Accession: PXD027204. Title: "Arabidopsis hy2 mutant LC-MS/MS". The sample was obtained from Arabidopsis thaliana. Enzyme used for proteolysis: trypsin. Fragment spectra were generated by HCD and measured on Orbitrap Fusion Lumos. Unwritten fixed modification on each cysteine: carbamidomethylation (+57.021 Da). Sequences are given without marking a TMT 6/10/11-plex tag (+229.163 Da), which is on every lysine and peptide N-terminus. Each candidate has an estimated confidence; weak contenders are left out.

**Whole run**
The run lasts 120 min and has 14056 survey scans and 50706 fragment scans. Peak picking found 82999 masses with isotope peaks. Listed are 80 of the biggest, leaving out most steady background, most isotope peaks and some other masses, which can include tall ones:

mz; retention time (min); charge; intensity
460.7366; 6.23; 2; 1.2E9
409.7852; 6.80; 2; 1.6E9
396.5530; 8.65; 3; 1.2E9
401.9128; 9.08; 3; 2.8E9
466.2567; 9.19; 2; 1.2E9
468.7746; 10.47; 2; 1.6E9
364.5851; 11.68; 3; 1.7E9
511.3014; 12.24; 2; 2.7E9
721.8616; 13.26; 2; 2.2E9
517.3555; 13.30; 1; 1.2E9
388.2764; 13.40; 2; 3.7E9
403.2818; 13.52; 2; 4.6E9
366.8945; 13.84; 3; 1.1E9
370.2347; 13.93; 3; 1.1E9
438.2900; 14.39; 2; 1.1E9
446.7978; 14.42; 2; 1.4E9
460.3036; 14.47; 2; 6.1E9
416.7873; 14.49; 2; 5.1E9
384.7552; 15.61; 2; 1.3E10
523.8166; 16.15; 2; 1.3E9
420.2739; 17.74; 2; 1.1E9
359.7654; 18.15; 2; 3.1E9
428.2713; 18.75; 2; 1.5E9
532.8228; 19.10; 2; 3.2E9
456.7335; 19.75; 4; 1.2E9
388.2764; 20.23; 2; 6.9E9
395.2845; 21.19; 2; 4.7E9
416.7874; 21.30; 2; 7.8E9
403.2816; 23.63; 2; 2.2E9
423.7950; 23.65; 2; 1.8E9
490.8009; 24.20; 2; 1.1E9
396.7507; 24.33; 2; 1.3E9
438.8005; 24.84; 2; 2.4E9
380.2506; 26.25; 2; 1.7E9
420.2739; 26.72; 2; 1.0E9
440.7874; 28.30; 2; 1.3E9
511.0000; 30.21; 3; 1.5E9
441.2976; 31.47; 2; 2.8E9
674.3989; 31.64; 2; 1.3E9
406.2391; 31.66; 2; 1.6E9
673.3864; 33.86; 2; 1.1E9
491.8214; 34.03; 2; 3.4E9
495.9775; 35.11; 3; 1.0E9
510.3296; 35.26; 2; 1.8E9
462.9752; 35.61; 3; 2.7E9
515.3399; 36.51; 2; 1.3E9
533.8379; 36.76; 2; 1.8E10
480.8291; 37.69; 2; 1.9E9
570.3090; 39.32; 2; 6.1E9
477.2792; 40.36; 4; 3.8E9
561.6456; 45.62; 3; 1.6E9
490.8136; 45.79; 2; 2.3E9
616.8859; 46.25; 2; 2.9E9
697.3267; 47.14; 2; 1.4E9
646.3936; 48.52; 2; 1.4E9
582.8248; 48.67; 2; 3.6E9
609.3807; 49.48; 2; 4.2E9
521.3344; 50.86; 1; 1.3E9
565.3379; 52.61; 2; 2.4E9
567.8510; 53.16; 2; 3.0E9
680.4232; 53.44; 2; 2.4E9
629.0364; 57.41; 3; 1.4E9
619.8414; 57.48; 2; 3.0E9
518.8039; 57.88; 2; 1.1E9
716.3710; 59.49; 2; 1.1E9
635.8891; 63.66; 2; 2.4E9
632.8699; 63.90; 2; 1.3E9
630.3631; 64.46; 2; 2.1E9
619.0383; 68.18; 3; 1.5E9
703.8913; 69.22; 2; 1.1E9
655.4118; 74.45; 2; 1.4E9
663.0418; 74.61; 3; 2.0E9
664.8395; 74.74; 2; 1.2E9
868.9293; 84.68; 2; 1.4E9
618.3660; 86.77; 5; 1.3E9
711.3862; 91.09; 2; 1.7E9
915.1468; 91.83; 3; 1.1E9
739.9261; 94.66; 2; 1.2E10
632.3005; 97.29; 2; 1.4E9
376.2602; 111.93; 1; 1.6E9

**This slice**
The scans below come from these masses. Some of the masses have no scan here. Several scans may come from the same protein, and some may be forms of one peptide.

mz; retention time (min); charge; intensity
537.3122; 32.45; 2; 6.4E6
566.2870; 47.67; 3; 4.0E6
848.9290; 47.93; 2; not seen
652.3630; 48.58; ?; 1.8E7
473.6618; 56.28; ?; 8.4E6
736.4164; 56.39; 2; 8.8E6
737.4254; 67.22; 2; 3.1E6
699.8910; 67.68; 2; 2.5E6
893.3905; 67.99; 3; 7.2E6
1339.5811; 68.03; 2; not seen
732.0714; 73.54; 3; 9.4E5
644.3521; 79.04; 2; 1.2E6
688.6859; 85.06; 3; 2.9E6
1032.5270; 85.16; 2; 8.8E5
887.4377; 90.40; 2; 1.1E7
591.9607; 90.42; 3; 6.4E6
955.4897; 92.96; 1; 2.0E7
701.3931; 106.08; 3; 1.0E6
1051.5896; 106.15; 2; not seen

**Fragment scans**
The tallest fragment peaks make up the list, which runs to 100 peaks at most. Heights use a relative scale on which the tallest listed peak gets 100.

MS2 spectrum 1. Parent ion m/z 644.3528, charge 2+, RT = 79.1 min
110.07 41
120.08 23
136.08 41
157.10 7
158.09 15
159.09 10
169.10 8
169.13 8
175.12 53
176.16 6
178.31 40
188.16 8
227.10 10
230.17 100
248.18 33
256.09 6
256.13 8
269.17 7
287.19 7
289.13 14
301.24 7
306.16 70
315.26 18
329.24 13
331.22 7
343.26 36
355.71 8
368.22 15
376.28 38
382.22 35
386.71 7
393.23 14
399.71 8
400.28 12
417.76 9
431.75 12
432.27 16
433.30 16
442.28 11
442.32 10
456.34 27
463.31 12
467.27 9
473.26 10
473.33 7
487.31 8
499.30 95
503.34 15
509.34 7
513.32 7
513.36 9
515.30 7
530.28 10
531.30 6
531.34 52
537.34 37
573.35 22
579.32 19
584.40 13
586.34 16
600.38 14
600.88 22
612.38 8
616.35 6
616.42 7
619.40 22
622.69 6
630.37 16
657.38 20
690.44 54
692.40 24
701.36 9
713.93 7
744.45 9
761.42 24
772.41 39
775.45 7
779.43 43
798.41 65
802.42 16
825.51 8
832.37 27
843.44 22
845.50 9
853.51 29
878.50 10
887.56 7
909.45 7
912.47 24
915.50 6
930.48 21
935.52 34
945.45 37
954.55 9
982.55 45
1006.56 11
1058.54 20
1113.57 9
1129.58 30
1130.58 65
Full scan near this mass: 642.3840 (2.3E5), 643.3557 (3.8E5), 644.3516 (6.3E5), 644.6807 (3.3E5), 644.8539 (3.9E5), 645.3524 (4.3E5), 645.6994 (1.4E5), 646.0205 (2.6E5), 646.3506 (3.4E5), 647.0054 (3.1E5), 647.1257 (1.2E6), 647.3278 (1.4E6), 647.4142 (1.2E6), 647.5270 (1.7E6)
Top candidate: LLYAYEMR
Reliability: high
Not ruled out: none
From: Nuclear pore complex protein NUP160 (NUP160, Q9C811)
Peak assignments: cleaved tag (230.17), y2 (306.16), b4 (690.44), y1 (175.12), b6 (982.55), immonium Y (136.08), y7 (945.45), b1 (343.26), b5 (853.51), y6 (832.37), b2 (456.34), b3 (619.40), a1 (315.26), y1-NH3 (158.09), y2-NH3 (289.13), a6 (954.55), a5 (825.51)

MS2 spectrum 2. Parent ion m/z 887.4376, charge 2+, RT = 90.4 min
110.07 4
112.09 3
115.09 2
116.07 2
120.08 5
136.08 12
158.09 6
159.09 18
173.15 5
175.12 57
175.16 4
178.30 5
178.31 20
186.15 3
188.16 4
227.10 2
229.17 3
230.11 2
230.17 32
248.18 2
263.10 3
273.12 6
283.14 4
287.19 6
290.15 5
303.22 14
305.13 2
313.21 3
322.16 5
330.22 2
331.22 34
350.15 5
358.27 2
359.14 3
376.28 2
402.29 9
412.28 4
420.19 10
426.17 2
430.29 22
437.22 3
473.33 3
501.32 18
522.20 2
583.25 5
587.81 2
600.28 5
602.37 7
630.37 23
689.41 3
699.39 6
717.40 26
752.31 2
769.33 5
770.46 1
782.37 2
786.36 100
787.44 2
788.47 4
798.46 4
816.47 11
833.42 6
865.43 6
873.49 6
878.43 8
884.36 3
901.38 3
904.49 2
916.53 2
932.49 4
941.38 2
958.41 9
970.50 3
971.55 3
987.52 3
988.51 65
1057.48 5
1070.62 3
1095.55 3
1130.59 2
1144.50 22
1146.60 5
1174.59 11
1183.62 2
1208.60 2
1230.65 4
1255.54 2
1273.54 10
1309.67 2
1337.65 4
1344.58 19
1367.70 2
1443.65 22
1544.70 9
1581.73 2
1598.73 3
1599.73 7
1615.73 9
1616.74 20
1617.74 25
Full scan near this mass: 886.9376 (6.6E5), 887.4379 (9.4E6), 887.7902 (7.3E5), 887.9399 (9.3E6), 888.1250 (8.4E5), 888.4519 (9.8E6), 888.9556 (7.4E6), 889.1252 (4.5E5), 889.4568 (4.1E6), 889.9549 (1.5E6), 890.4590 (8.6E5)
Top candidate: TVAESVGDWYFDR
Reliability: high
Not ruled out: none
From: Pectin acetylesterase 3 (PAE3, O80731)
Peak assignments: y5 (786.36), b8 (988.51), y1 (175.12), b1 (331.22), cleaved tag (230.17), b5 (717.40), b4 (630.37), y9 (1144.50), b2 (430.29), y12 (1443.65), y11 (1344.58), immonium W (159.09), b3 (501.32), a1 (303.22), immonium Y (136.08), b6 (816.47), b9 (1174.59), y3-NH3 (420.19), y10 (1273.54), y7 (958.41), a2 (402.29), p-H2O++ (878.43), a4 (602.37), y2-NH3 (273.12), b7 (873.49), b5-H2O (699.39), y1-NH3 (158.09), y8 (1057.48), y4 (600.28), immonium F (120.08), a9 (1146.60), y4-NH3 (583.25), int WY-CO (322.16), y2 (290.15), int WY (350.15), y5-NH3 (769.33), b6-H2O (798.46), b2-H2O (412.28), b10 (1337.65), a6 (788.47), y3 (437.22), a5 (689.41), b8-H2O (970.50), a3 (473.33), y6-NH3 (884.36), immonium R-NH3 (112.09), int FD (263.10), int GDW (359.14), y6 (901.38), int YFD (426.17), y10-H2O (1255.54), y7-NH3 (941.38), a10 (1309.67), int GDWY (522.20)

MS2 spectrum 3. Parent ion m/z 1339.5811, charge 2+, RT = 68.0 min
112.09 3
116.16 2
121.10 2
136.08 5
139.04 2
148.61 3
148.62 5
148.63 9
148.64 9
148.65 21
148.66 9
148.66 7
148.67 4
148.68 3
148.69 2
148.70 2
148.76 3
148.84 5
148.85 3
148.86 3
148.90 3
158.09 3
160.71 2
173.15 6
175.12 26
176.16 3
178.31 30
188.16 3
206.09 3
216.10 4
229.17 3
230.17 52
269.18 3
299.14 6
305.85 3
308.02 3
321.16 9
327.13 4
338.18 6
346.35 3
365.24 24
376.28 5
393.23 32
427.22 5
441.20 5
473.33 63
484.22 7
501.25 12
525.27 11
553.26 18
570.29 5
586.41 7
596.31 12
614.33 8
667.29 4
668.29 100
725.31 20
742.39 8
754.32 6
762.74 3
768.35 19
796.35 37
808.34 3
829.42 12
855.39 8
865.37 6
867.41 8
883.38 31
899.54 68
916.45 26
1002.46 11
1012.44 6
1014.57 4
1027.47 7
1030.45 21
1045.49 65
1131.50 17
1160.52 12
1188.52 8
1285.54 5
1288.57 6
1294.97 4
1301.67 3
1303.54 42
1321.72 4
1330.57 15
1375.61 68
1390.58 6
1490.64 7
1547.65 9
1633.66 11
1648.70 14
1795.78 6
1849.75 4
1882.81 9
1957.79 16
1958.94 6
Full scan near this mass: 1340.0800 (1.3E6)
Top candidate: YCDGASFTGDSQDESSQLYYR
Reliability: high
Not ruled out: none
From: Pectin acetylesterase 3 (PAE3, O80731)
Peak assignments: b3 (668.29), y11 (1375.61), y8 (1045.49), cleaved tag (230.17), b10 (1303.54), b5 (796.35), b1 (393.23), b6 (883.38), y1 (175.12), y7 (916.45), a1 (365.24), b7 (1030.45), b4 (725.31), a5 (768.35), b2 (553.26), b8 (1131.50), p-H2O++ (1330.57), y14 (1648.70), y9 (1160.52), y6 (829.42), y3 (501.25), a7 (1002.46), b13 (1633.66), a2 (525.27), y13 (1547.65), y16 (1882.81), y2-NH3 (321.16), b9 (1188.52), y4 (614.33), a6 (855.39), y5 (742.39), y3-NH3 (484.22), y12 (1490.64), y8-H2O (1027.47), y2 (338.18), b7-H2O (1012.44), int YY-CO (299.14), y10 (1288.57), b11 (1390.58), b6-H2O (865.37), y15 (1795.78), immonium Y (136.08), b10-H2O (1285.54), b15 (1849.75), int SQ (216.10), int YY (327.13), immonium R-NH3 (112.09), y1-NH3 (158.09)

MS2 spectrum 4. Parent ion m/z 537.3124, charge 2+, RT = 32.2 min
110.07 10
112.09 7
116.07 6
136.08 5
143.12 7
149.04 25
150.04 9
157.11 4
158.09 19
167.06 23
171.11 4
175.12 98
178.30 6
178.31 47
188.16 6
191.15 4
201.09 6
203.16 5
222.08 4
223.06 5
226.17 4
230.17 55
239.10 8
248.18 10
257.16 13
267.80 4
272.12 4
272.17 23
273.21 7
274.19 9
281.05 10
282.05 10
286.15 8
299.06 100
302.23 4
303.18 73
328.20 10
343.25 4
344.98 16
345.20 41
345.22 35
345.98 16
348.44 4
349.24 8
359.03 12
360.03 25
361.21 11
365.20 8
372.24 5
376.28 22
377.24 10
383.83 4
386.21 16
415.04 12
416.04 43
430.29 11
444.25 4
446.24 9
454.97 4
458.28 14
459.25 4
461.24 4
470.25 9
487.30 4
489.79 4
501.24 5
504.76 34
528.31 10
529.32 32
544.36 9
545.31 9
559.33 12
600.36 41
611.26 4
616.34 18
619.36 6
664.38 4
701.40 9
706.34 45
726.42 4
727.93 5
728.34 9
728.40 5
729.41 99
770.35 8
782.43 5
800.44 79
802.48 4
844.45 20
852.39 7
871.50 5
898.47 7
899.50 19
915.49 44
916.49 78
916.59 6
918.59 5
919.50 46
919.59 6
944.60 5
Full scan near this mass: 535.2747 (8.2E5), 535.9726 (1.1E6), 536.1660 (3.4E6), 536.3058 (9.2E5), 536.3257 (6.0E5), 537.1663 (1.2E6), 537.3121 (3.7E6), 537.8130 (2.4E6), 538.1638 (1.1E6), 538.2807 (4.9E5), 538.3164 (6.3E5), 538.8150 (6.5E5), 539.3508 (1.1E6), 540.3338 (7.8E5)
Top candidate: DLAAEAVR
Reliability: high
Not ruled out: none
From: UDP-glycosyltransferase 75D1 (UGT75D1, O23406)
Peak assignments: b5 (729.41), y1 (175.12), b6 (800.44), cleaved tag (230.17), b4 (600.36), b1 (345.20), y3 (345.22), b3 (529.32), b7 (899.50), y1-NH3 (158.09), y6 (616.34), b2 (458.28), y2-NH3 (257.16), a2 (430.29), p-H2O++ (528.31), y3-NH3 (328.20), a5 (701.40), y5 (545.31), y2 (274.19), immonium R-NH3 (112.09), b6-H2O (782.43), a7 (871.50), y1-H2O (157.11), int AAE (272.12)

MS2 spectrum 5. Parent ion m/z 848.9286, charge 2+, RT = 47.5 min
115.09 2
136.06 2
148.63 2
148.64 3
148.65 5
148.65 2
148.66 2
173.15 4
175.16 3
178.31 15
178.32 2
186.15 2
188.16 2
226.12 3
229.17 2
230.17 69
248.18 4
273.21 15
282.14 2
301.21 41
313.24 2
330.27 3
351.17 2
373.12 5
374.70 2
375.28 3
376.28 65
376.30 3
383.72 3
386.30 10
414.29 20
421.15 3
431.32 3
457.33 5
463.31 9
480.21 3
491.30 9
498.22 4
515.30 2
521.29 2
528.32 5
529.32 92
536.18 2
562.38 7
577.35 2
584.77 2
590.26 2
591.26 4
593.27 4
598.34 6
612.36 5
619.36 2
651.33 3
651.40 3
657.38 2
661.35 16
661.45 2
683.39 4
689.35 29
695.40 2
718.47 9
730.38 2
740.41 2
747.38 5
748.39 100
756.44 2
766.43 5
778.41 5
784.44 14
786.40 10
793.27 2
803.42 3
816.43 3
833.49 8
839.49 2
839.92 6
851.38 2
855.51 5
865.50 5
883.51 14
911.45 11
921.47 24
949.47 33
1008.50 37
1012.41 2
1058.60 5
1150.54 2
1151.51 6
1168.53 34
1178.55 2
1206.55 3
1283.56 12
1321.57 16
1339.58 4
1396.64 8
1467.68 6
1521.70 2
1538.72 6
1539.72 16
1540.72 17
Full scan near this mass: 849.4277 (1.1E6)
Top candidate: AIDCPYPCDK
Reliability: high
Not ruled out: none
From: Pectin acetylesterase 3 (PAE3, O80731)
Peak assignments: y4 (748.39), b3 (529.32), cleaved tag (230.17), y1 (376.28), b1 (301.21), y6 (1008.50), y7 (1168.53), b6 (949.47), b4 (689.35), a6 (921.47), b2 (414.29), b9 (1321.57), a4 (661.35), a1 (273.21), y8 (1283.56), y5 (911.45), a2 (386.30), b5 (786.40), y2 (491.30), y9 (1396.64), y7-NH3 (1151.51), p-H2O++ (839.92), int DCP (373.12), y3 (651.33), b8 (1206.55), int CPY (421.15), int DCPY (536.18), y7++ (584.77), a8 (1178.55), y4-H2O (730.38)

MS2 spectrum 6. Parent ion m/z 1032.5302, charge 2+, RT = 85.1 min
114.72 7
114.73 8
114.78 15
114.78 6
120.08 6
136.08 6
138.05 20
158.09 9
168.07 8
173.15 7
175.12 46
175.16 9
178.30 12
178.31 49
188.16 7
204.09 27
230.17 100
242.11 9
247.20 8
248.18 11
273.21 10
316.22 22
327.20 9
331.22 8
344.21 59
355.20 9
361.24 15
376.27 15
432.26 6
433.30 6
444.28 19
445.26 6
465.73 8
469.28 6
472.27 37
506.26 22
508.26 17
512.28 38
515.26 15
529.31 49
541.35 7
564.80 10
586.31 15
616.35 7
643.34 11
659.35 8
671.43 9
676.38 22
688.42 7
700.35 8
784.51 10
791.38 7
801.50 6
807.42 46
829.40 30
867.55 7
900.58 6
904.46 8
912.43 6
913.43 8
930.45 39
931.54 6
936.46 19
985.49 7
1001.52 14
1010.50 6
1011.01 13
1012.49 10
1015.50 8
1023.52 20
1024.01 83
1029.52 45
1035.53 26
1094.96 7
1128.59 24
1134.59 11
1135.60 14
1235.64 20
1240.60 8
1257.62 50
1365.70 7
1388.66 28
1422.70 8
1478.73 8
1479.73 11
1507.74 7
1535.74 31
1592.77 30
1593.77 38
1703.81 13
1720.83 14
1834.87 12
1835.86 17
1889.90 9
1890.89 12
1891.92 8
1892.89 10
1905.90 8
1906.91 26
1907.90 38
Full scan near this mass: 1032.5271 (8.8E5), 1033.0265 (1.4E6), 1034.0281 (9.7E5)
Top candidate: NQGGGGETVVEMFPSGLR
Reliability: fairly high
Not ruled out: none
From: Two-component response regulator ARR1 (ARR1, Q940D0)
Peak assignments: cleaved tag (230.17), p-NH3++ (1024.01), b1 (344.21), b11 (1257.62), y5 (529.31), y1 (175.12), y7 (807.42), b9 (1029.52), b8 (930.45), y5-NH3 (512.28), y16 13C (1593.77), b2 (472.27), b13 (1535.74), y16 (1592.77), b7 (829.40), b12 (1388.66), y9 (1035.53), b10 (1128.59), y6 (676.38), a1 (316.22), p-H2O++ (1023.52), y11 (1235.64), a2 (444.28), y8 (936.46), b4 (586.31), y17 (1720.83), a9 (1001.52), y10 13C (1135.60), y17-NH3 (1703.81), b5 (643.34), y14 13C (1479.73), y10 (1134.59), b9-NH3 (1012.49), int PSGL (355.20), int PSG (242.11), y1-NH3 (158.09), b6 (700.35), b11-NH3 (1240.60), y14 (1478.73), y6-NH3 (659.35), a13 (1507.74), immonium F (120.08), y4 (432.26), b8-H2O (912.43)

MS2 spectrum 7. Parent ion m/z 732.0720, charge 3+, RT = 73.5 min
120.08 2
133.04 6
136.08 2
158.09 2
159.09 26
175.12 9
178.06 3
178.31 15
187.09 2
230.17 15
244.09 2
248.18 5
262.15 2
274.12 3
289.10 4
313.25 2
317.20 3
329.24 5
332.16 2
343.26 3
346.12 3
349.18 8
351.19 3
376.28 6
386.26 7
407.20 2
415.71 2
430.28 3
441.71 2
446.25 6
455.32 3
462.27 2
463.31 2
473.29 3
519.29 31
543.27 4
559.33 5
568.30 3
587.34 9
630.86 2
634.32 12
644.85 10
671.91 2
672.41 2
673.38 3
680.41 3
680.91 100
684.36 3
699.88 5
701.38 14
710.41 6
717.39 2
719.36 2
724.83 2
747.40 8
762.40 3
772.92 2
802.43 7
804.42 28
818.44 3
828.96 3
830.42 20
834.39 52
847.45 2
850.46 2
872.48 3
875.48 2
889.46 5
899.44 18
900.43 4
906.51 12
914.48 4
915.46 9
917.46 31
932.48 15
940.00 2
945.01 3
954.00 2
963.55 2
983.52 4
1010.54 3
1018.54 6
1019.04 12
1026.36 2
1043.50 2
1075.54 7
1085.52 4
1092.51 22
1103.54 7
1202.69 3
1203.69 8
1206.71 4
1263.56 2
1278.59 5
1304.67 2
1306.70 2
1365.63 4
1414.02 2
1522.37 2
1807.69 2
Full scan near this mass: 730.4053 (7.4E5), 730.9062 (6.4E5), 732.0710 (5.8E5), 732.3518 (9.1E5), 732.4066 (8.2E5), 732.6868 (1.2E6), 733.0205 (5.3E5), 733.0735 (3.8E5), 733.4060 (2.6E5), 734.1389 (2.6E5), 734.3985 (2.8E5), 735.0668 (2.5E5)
Top candidate: SEICDPKPSALSYLR
Reliability: fairly high
Not ruled out: none
From: At5g22020 (At5g22020, Q9C586)
Peak assignments: y10++ (680.91), b5 (834.39), cleaved tag (230.17), y8 (906.51), b7++ (644.85), y1 (175.12), immonium C(cam) (133.04), b2 (446.25), b3 (559.33), b12++ (872.48), b1 (317.20), b14++ (1010.54), y12++ (818.44), b13-H2O++ (945.01), b11++ (828.96), immonium Y (136.08), b13++ (954.00), y10-NH3++ (672.41), b4 (719.36), y10-H2O++ (671.91), y1-NH3 (158.09)

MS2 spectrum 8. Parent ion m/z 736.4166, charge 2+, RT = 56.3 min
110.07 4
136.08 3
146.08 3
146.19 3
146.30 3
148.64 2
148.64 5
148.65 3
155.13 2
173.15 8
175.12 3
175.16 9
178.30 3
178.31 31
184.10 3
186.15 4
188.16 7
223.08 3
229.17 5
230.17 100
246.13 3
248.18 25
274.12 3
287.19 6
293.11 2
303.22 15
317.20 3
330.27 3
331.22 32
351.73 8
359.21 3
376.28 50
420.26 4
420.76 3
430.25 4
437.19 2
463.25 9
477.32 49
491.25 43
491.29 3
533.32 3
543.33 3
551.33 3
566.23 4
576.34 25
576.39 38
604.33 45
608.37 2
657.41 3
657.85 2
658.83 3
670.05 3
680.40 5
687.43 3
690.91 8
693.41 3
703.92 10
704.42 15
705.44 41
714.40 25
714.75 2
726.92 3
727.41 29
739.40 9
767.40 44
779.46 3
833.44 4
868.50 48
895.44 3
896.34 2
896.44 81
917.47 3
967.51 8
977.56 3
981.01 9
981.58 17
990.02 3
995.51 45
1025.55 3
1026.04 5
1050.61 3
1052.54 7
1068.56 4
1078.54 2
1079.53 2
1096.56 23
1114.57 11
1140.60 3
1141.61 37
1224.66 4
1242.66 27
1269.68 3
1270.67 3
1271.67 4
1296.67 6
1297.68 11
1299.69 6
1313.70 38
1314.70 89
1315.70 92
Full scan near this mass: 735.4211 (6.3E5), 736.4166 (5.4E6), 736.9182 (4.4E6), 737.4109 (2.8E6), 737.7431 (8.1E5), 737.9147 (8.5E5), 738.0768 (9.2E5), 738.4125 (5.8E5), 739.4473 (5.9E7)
Top candidate: TCLYEVTK
Reliability: high
Not ruled out: none
From: Two-component response regulator ARR1 (ARR1, Q940D0)
Peak assignments: cleaved tag (230.17), b5 (896.44), y1 (376.28), y2 (477.32), y5 (868.50), b6 (995.51), b3 (604.33), b4 (767.40), b2 (491.25), y4 (705.44), y3 (576.39), y7 (1141.61), b1 (331.22), p-H2O++ (727.41), a3 (576.34), b7 (1096.56), y6 (981.58), a1 (303.22), a2 (463.25), a4 (739.40), a6 (967.51), int CLYE (566.23), a7 (1068.56), y4-H2O (687.43), int CL (274.12), int CL-CO (246.13), y6++ (491.29), immonium Y (136.08), b7-H2O (1078.54), int YE (293.11), int CLY (437.19)

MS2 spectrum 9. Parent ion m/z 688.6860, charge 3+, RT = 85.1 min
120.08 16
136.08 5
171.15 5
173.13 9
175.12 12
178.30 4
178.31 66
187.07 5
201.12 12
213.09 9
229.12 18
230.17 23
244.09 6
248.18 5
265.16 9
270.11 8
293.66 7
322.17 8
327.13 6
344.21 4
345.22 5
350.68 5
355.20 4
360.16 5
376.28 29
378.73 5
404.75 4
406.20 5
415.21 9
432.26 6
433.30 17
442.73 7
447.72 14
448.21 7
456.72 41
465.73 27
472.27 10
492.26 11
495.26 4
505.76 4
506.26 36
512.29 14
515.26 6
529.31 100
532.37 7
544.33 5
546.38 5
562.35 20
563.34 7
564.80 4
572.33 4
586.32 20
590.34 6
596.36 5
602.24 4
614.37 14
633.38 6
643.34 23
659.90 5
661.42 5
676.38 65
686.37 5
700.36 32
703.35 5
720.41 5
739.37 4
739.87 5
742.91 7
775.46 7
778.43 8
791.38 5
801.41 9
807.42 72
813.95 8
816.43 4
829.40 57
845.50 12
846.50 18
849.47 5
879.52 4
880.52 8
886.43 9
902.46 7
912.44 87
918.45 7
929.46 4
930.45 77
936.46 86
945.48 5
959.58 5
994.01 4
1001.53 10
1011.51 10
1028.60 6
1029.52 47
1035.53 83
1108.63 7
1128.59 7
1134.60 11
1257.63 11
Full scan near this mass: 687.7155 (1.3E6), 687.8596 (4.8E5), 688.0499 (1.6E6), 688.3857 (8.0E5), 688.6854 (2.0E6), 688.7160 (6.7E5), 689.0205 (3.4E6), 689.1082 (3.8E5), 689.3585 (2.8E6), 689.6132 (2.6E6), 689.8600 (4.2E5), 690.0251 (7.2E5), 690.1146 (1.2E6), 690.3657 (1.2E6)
The same neutral mass as scan 6, at another charge and at about the same time. Recurring here: scan 6's y1, y4, y5, y6, y7, y8, y9 and y10.
Top candidate: NQGGGGETVVEMFPSGLR
Reliability: high
Not ruled out: none
From: Two-component response regulator ARR1 (ARR1, Q940D0)
Peak assignments: y5 (529.31), b8-H2O (912.44), y8 (936.46), y9 (1035.53), b8 (930.45), y7 (807.42), y6 (676.38), b7 (829.40), b9 (1029.52), b6 (700.36), b5 (643.34), cleaved tag (230.17), b4 (586.32), int VE (229.12), immonium F (120.08), y5-NH3 (512.29), int TV (201.12), y1 (175.12), y10 (1134.60), b11 (1257.63), b9-H2O (1011.51), a9 (1001.53), b2 (472.27), a7 (801.41), y5++ (265.16), int TV-CO (173.13), y8-H2O (918.45), b10 (1128.59), a8 (902.46), int GGE (244.09), y4 (432.26), y14++ (739.87), int GE (187.07), int VEM (360.16), y3 (345.22), int PSGL (355.20), b1 (344.21)
Apparently also in the isolation window: SLPSPPAIDFSSAEGK (3+), giving y1 (376.28), y2 (433.30), b4 (614.37), y4 (633.38), y5 (720.41), b7 (879.52)

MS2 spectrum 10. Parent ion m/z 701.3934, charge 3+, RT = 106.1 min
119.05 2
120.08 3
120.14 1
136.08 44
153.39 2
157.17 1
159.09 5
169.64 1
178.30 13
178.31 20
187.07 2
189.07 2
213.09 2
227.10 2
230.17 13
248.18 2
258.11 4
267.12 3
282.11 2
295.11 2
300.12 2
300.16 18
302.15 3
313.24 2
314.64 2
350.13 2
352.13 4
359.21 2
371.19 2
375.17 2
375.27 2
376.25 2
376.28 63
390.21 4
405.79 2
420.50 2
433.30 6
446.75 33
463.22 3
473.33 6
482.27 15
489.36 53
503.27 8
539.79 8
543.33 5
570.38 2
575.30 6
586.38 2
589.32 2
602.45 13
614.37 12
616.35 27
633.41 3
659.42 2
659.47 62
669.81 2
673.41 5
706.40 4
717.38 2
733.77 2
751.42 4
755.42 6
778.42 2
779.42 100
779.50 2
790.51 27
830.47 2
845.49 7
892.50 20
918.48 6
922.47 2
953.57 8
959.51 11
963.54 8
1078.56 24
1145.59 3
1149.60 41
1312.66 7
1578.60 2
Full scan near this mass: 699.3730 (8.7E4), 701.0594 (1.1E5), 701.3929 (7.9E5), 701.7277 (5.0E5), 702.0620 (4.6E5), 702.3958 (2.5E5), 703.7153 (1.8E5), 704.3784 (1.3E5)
Top candidate: TGDLYIADAYMGLLK
Reliability: high
Not ruled out: none
From: At5g22020 (At5g22020, Q9C586)
Peak assignments: b5 (779.42), y1 (376.28), y4 (659.47), y2 (489.36), immonium Y (136.08), b9 (1149.60), y5 (790.51), b4 (616.35), b8 (1078.56), b6 (892.50), int IAD (300.16), cleaved tag (230.17), y3 (602.45), b3 (503.27), y6 (953.57), b7 (963.54), b10 (1312.66), a5 (751.42), int YMG (352.13), int ADA (258.11), int YM-CO (267.12), int YIAD (463.22), int MGL (302.15), int YM (295.11), int MG (189.07), int IADA (371.19), int AD (187.07), int DAY (350.13)

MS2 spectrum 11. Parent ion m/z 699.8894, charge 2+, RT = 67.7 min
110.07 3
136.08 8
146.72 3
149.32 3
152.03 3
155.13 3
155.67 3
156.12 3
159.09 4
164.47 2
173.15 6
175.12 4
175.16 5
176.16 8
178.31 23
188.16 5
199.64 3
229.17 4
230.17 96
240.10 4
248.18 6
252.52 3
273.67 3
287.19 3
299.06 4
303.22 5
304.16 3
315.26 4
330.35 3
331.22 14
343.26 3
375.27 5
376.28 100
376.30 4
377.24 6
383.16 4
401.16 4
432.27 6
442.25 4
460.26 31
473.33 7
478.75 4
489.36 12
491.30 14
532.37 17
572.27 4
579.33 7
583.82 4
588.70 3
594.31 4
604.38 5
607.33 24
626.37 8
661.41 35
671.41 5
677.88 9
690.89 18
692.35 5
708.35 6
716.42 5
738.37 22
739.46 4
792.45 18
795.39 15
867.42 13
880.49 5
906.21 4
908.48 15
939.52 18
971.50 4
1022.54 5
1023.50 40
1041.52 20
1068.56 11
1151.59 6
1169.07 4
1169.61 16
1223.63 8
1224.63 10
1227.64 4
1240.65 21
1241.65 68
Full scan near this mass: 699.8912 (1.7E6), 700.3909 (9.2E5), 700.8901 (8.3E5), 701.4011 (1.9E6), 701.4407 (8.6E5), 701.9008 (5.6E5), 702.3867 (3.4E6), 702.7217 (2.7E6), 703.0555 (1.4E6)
Top candidate: TEFMGIDK
Reliability: high
Not ruled out: none
From: Probable xyloglucan endotransglucosylase/hydrolase protein 11 (XTH11, Q9SMP1)
Peak assignments: y1 (376.28), cleaved tag (230.17), b7 (1023.50), y4 (661.41), b2 (460.26), b3 (607.33), b4 (738.37), y6 (939.52), y5 (792.45), p-H2O++ (690.89), b6 (908.48), b5 (795.39), y2 (491.30), b1 (331.22), y7 (1068.56), a3 (579.33), a2 (432.27), y3 (604.38), a6 (880.49), a1 (303.22), b2-H2O (442.25)

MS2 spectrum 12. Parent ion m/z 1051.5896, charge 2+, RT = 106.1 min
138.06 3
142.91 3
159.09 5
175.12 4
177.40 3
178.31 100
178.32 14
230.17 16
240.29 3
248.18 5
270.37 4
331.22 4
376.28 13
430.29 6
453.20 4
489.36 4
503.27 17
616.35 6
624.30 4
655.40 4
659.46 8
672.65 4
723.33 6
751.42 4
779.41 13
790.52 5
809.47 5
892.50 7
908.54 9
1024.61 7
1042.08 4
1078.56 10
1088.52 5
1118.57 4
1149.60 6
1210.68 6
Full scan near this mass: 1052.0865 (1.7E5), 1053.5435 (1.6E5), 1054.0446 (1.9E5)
Same neutral mass as scan 10, at another charge and at about the same time. Shared peaks include that scan's b5, b6, b8, b9, y1, y2, y4 and y5.
Top candidate: TGDLYIADAYMGLLK
Reliability: high
Not ruled out: none
From: At5g22020 (At5g22020, Q9C586)
Peak assignments: b3 (503.27), cleaved tag (230.17), y1 (376.28), b5 (779.41), b8 (1078.56), y4 (659.46), y7 (1024.61), b6 (892.50), b9 (1149.60), y9 (1210.68), b4 (616.35), y5 (790.52), b1 (331.22), a5 (751.42), y2 (489.36)

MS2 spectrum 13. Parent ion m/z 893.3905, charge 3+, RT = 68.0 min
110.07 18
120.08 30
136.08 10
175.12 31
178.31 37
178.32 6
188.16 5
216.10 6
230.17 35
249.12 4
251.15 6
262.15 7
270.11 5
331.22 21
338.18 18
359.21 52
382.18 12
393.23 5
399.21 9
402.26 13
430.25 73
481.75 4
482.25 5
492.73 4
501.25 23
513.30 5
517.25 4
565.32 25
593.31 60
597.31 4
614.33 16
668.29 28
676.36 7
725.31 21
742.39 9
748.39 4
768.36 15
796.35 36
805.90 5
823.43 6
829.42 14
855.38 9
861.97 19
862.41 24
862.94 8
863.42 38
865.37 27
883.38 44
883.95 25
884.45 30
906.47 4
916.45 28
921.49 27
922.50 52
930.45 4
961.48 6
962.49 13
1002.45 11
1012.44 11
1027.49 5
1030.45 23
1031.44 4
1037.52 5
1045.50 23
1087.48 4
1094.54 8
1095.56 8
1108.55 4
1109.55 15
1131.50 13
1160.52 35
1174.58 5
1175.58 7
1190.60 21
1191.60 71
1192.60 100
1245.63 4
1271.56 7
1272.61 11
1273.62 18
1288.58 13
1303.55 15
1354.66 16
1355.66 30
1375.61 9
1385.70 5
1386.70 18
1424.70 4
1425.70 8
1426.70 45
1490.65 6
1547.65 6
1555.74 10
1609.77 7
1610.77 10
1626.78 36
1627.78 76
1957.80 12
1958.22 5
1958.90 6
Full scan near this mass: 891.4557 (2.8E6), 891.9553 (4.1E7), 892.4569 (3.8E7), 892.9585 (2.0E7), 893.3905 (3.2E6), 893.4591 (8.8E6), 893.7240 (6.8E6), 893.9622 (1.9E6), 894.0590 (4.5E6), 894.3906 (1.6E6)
The same neutral mass as scan 3, in a different charge state and at about the same time. Recurring here: scan 3's y6, y7, y8, y9, y10, y11, y12 and y13.
Top candidate: YCDGASFTGDSQDESSQLYYR
Reliability: high
Not ruled out: none
From: Pectin acetylesterase 3 (PAE3, O80731)
Peak assignments: b6 (883.38), b5 (796.35), cleaved tag (230.17), y9 (1160.52), y1 (175.12), immonium F (120.08), y7 (916.45), b3 (668.29), b6-H2O (865.37), y8 (1045.50), b7 (1030.45), y3 (501.25), b4 (725.31), y2 (338.18), y4 (614.33), b10 (1303.55), a5 (768.36), y6 (829.42), y10 (1288.58), b8 (1131.50), a7 (1002.45), b7-H2O (1012.44), immonium Y (136.08), y5 (742.39), y11 (1375.61), a6 (855.38), y10-NH3 (1271.56), y13 (1547.65), y12 (1490.65), int GAS (216.10), y8-H2O (1027.49), b1 (393.23), y4-NH3 (597.31)

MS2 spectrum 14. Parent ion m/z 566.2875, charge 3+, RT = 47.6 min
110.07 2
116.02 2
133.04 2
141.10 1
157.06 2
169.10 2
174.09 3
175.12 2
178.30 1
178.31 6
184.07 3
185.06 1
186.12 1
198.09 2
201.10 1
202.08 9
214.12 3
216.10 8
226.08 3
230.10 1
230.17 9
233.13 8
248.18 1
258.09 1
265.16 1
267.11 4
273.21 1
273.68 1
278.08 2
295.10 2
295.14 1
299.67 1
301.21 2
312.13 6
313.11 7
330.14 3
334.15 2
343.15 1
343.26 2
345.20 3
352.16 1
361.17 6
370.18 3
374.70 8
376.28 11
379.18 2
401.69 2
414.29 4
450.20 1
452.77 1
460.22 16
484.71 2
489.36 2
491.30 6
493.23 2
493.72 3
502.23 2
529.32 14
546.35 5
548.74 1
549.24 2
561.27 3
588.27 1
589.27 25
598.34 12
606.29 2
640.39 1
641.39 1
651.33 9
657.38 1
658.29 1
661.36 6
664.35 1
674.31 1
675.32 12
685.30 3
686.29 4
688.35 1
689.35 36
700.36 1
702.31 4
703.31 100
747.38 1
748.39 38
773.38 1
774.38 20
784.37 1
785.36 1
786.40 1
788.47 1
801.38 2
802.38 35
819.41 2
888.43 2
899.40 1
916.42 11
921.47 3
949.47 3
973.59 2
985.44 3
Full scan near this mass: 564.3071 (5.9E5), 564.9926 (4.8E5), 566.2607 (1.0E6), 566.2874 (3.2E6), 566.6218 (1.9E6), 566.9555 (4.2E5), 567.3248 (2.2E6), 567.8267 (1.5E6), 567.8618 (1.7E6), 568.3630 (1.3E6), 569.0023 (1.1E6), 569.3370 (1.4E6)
Same neutral mass as scan 5, in a different charge state and at about the same time. Recurring here: that scan's b3, b4, b5, b6, y1, y2, y3 and y4.
Top candidate: AIDCPYPCDK
Reliability: high
Not ruled out: none
From: Pectin acetylesterase 3 (PAE3, O80731)
Peak assignments: y4 (748.39), b4 (689.35), b3 (529.32), y1 (376.28), y3 (651.33), cleaved tag (230.17), y4++ (374.70), y2 (491.30), a4 (661.36), b2 (414.29), b6 (949.47), a6 (921.47), immonium C(cam) (133.04), b1 (301.21), b5 (786.40), a1 (273.21)

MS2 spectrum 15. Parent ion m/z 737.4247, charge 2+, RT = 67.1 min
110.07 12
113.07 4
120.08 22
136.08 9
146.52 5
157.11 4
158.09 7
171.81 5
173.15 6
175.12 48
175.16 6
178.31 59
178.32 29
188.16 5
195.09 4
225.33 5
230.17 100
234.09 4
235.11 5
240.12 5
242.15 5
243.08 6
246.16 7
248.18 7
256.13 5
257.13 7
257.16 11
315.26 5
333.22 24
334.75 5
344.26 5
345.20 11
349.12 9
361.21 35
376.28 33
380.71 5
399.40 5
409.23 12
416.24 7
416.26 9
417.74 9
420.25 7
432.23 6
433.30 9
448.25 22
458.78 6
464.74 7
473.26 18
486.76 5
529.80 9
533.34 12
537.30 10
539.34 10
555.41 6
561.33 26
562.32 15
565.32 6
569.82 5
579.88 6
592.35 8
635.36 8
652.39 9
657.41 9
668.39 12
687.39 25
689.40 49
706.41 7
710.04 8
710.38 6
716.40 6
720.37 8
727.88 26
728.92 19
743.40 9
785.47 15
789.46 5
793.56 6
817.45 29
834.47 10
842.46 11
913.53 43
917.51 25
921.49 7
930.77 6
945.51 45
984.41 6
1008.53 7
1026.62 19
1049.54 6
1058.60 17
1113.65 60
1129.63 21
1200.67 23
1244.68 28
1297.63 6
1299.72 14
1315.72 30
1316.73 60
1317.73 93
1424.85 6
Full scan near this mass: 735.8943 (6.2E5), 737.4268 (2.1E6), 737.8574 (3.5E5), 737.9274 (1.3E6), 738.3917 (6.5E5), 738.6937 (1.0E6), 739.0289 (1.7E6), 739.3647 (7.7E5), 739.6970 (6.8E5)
Top candidate: MSIQQQIAAVR
Reliability: high
Not ruled out: none
From: Two-component response regulator ARR1 (ARR1, Q940D0)
Peak assignments: cleaved tag (230.17), y10 (1113.65), b4 (689.40), y1 (175.12), b6 (945.51), y8 (913.53), b1 (361.21), b5 (817.45), b3 (561.33), a1 (333.22), b9 (1200.67), b2 (448.25), b8 (1129.63), y9 (1026.62), p-NH3++ (728.92), b7 (1058.60), y7 (785.47), a3 (533.34), y2-NH3 (257.16), y6 (657.41), y4 (416.26), a2 (420.25), y1-NH3 (158.09), a5 (789.46), int AAV (242.15), y1-H2O (157.11)

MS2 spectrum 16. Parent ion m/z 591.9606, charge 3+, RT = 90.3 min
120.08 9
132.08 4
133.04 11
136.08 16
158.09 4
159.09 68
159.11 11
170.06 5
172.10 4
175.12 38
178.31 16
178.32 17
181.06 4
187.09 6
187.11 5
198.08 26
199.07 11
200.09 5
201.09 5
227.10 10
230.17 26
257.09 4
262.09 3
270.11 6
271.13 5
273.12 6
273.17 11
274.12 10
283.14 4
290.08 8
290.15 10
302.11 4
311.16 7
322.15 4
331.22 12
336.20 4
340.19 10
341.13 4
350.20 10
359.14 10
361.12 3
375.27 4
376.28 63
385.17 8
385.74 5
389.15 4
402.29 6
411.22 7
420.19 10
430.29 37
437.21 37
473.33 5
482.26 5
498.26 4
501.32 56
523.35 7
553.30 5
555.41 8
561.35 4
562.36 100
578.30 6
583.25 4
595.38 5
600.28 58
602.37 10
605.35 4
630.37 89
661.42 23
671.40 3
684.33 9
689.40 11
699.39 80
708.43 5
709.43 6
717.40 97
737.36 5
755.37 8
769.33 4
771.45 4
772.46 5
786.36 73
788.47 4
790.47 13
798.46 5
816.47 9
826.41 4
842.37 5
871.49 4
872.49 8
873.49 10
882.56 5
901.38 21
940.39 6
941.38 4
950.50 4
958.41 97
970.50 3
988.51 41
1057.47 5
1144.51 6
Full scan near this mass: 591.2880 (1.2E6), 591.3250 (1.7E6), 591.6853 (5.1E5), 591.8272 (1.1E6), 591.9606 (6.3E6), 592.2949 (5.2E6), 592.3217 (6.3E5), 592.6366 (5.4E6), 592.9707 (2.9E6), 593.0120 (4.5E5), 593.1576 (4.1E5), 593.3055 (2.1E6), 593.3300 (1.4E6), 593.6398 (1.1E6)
The same neutral mass as scan 2, in a different charge state and at about the same time. Recurring here: that scan's y2, y3, y4, y5, y6, y7, y8 and y9.
Top candidate: TVAESVGDWYFDR
Reliability: high
Not ruled out: none
From: Pectin acetylesterase 3 (PAE3, O80731)
Peak assignments: b5 (717.40), y7 (958.41), b4 (630.37), b5-H2O (699.39), y5 (786.36), immonium W (159.09), y4 (600.28), b3 (501.32), b8 (988.51), y1 (175.12), y3 (437.21), b2 (430.29), cleaved tag (230.17), y6 (901.38), immonium Y (136.08), b1 (331.22), a5 (689.40), int SV-CO (159.11), y3-NH3 (420.19), b7 (873.49), a4 (602.37), int DW-CO (274.12), y2 (290.15), int GDW (359.14), b6 (816.47), immonium F (120.08), y5-NH3++ (385.17), y7-H2O (940.39), y2-NH3 (273.12), y9 (1144.51), a2 (402.29), y8 (1057.47), int AE (201.09), a3 (473.33), b6-H2O (798.46), int SV (187.11), y4-NH3 (583.25), y7-NH3 (941.38), a6 (788.47), y1-NH3 (158.09), y5-NH3 (769.33), int DW (302.11), b8-H2O (970.50)

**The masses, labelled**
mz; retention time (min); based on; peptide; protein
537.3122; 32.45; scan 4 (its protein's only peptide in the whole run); DLAAEAVR; UGT75D1 (rests on one peptide)
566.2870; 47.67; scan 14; AIDCPYPCDK; PAE3
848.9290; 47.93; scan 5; AIDCPYPCDK; PAE3
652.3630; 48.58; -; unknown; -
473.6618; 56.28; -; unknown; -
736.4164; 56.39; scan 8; TCLYEVTK; ARR1
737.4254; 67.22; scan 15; MSIQQQIAAVR; ARR1
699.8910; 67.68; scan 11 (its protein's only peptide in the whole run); TEFMGIDK; XTH11 (rests on one peptide)
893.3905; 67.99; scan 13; YCDGASFTGDSQDESSQLYYR; PAE3
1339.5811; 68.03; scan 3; YCDGASFTGDSQDESSQLYYR; PAE3
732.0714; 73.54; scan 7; SEICDPKPSALSYLR; At5g22020 (Q9C586)
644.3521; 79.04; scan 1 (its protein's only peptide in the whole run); LLYAYEMR; NUP160 (rests on one peptide)
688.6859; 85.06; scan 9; NQGGGGETVVEMFPSGLR; ARR1
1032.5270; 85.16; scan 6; NQGGGGETVVEMFPSGLR; ARR1
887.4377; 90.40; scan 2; TVAESVGDWYFDR; PAE3
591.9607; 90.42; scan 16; TVAESVGDWYFDR; PAE3
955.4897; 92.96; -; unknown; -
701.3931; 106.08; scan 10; TGDLYIADAYMGLLK; At5g22020 (Q9C586)
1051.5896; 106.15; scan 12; TGDLYIADAYMGLLK; At5g22020 (Q9C586)

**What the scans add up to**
- Scans 2, 3, 5, 13, 14 and 16: 3 peptides of Pectin acetylesterase 3 (PAE3, O80731). These scans cover residues 149-169, 382-394 and 399-408 of its 416 residues.
- Scans 6, 8, 9 and 15: 3 peptides of Two-component response regulator ARR1 (ARR1, Q940D0). These scans cover residues 21-38, 58-65 and 419-429 of its 690 residues.
- Scans 7, 10 and 12: 2 peptides of At5g22020 (At5g22020, Q9C586). These scans cover residues 116-130 and 147-161 of its 395 residues.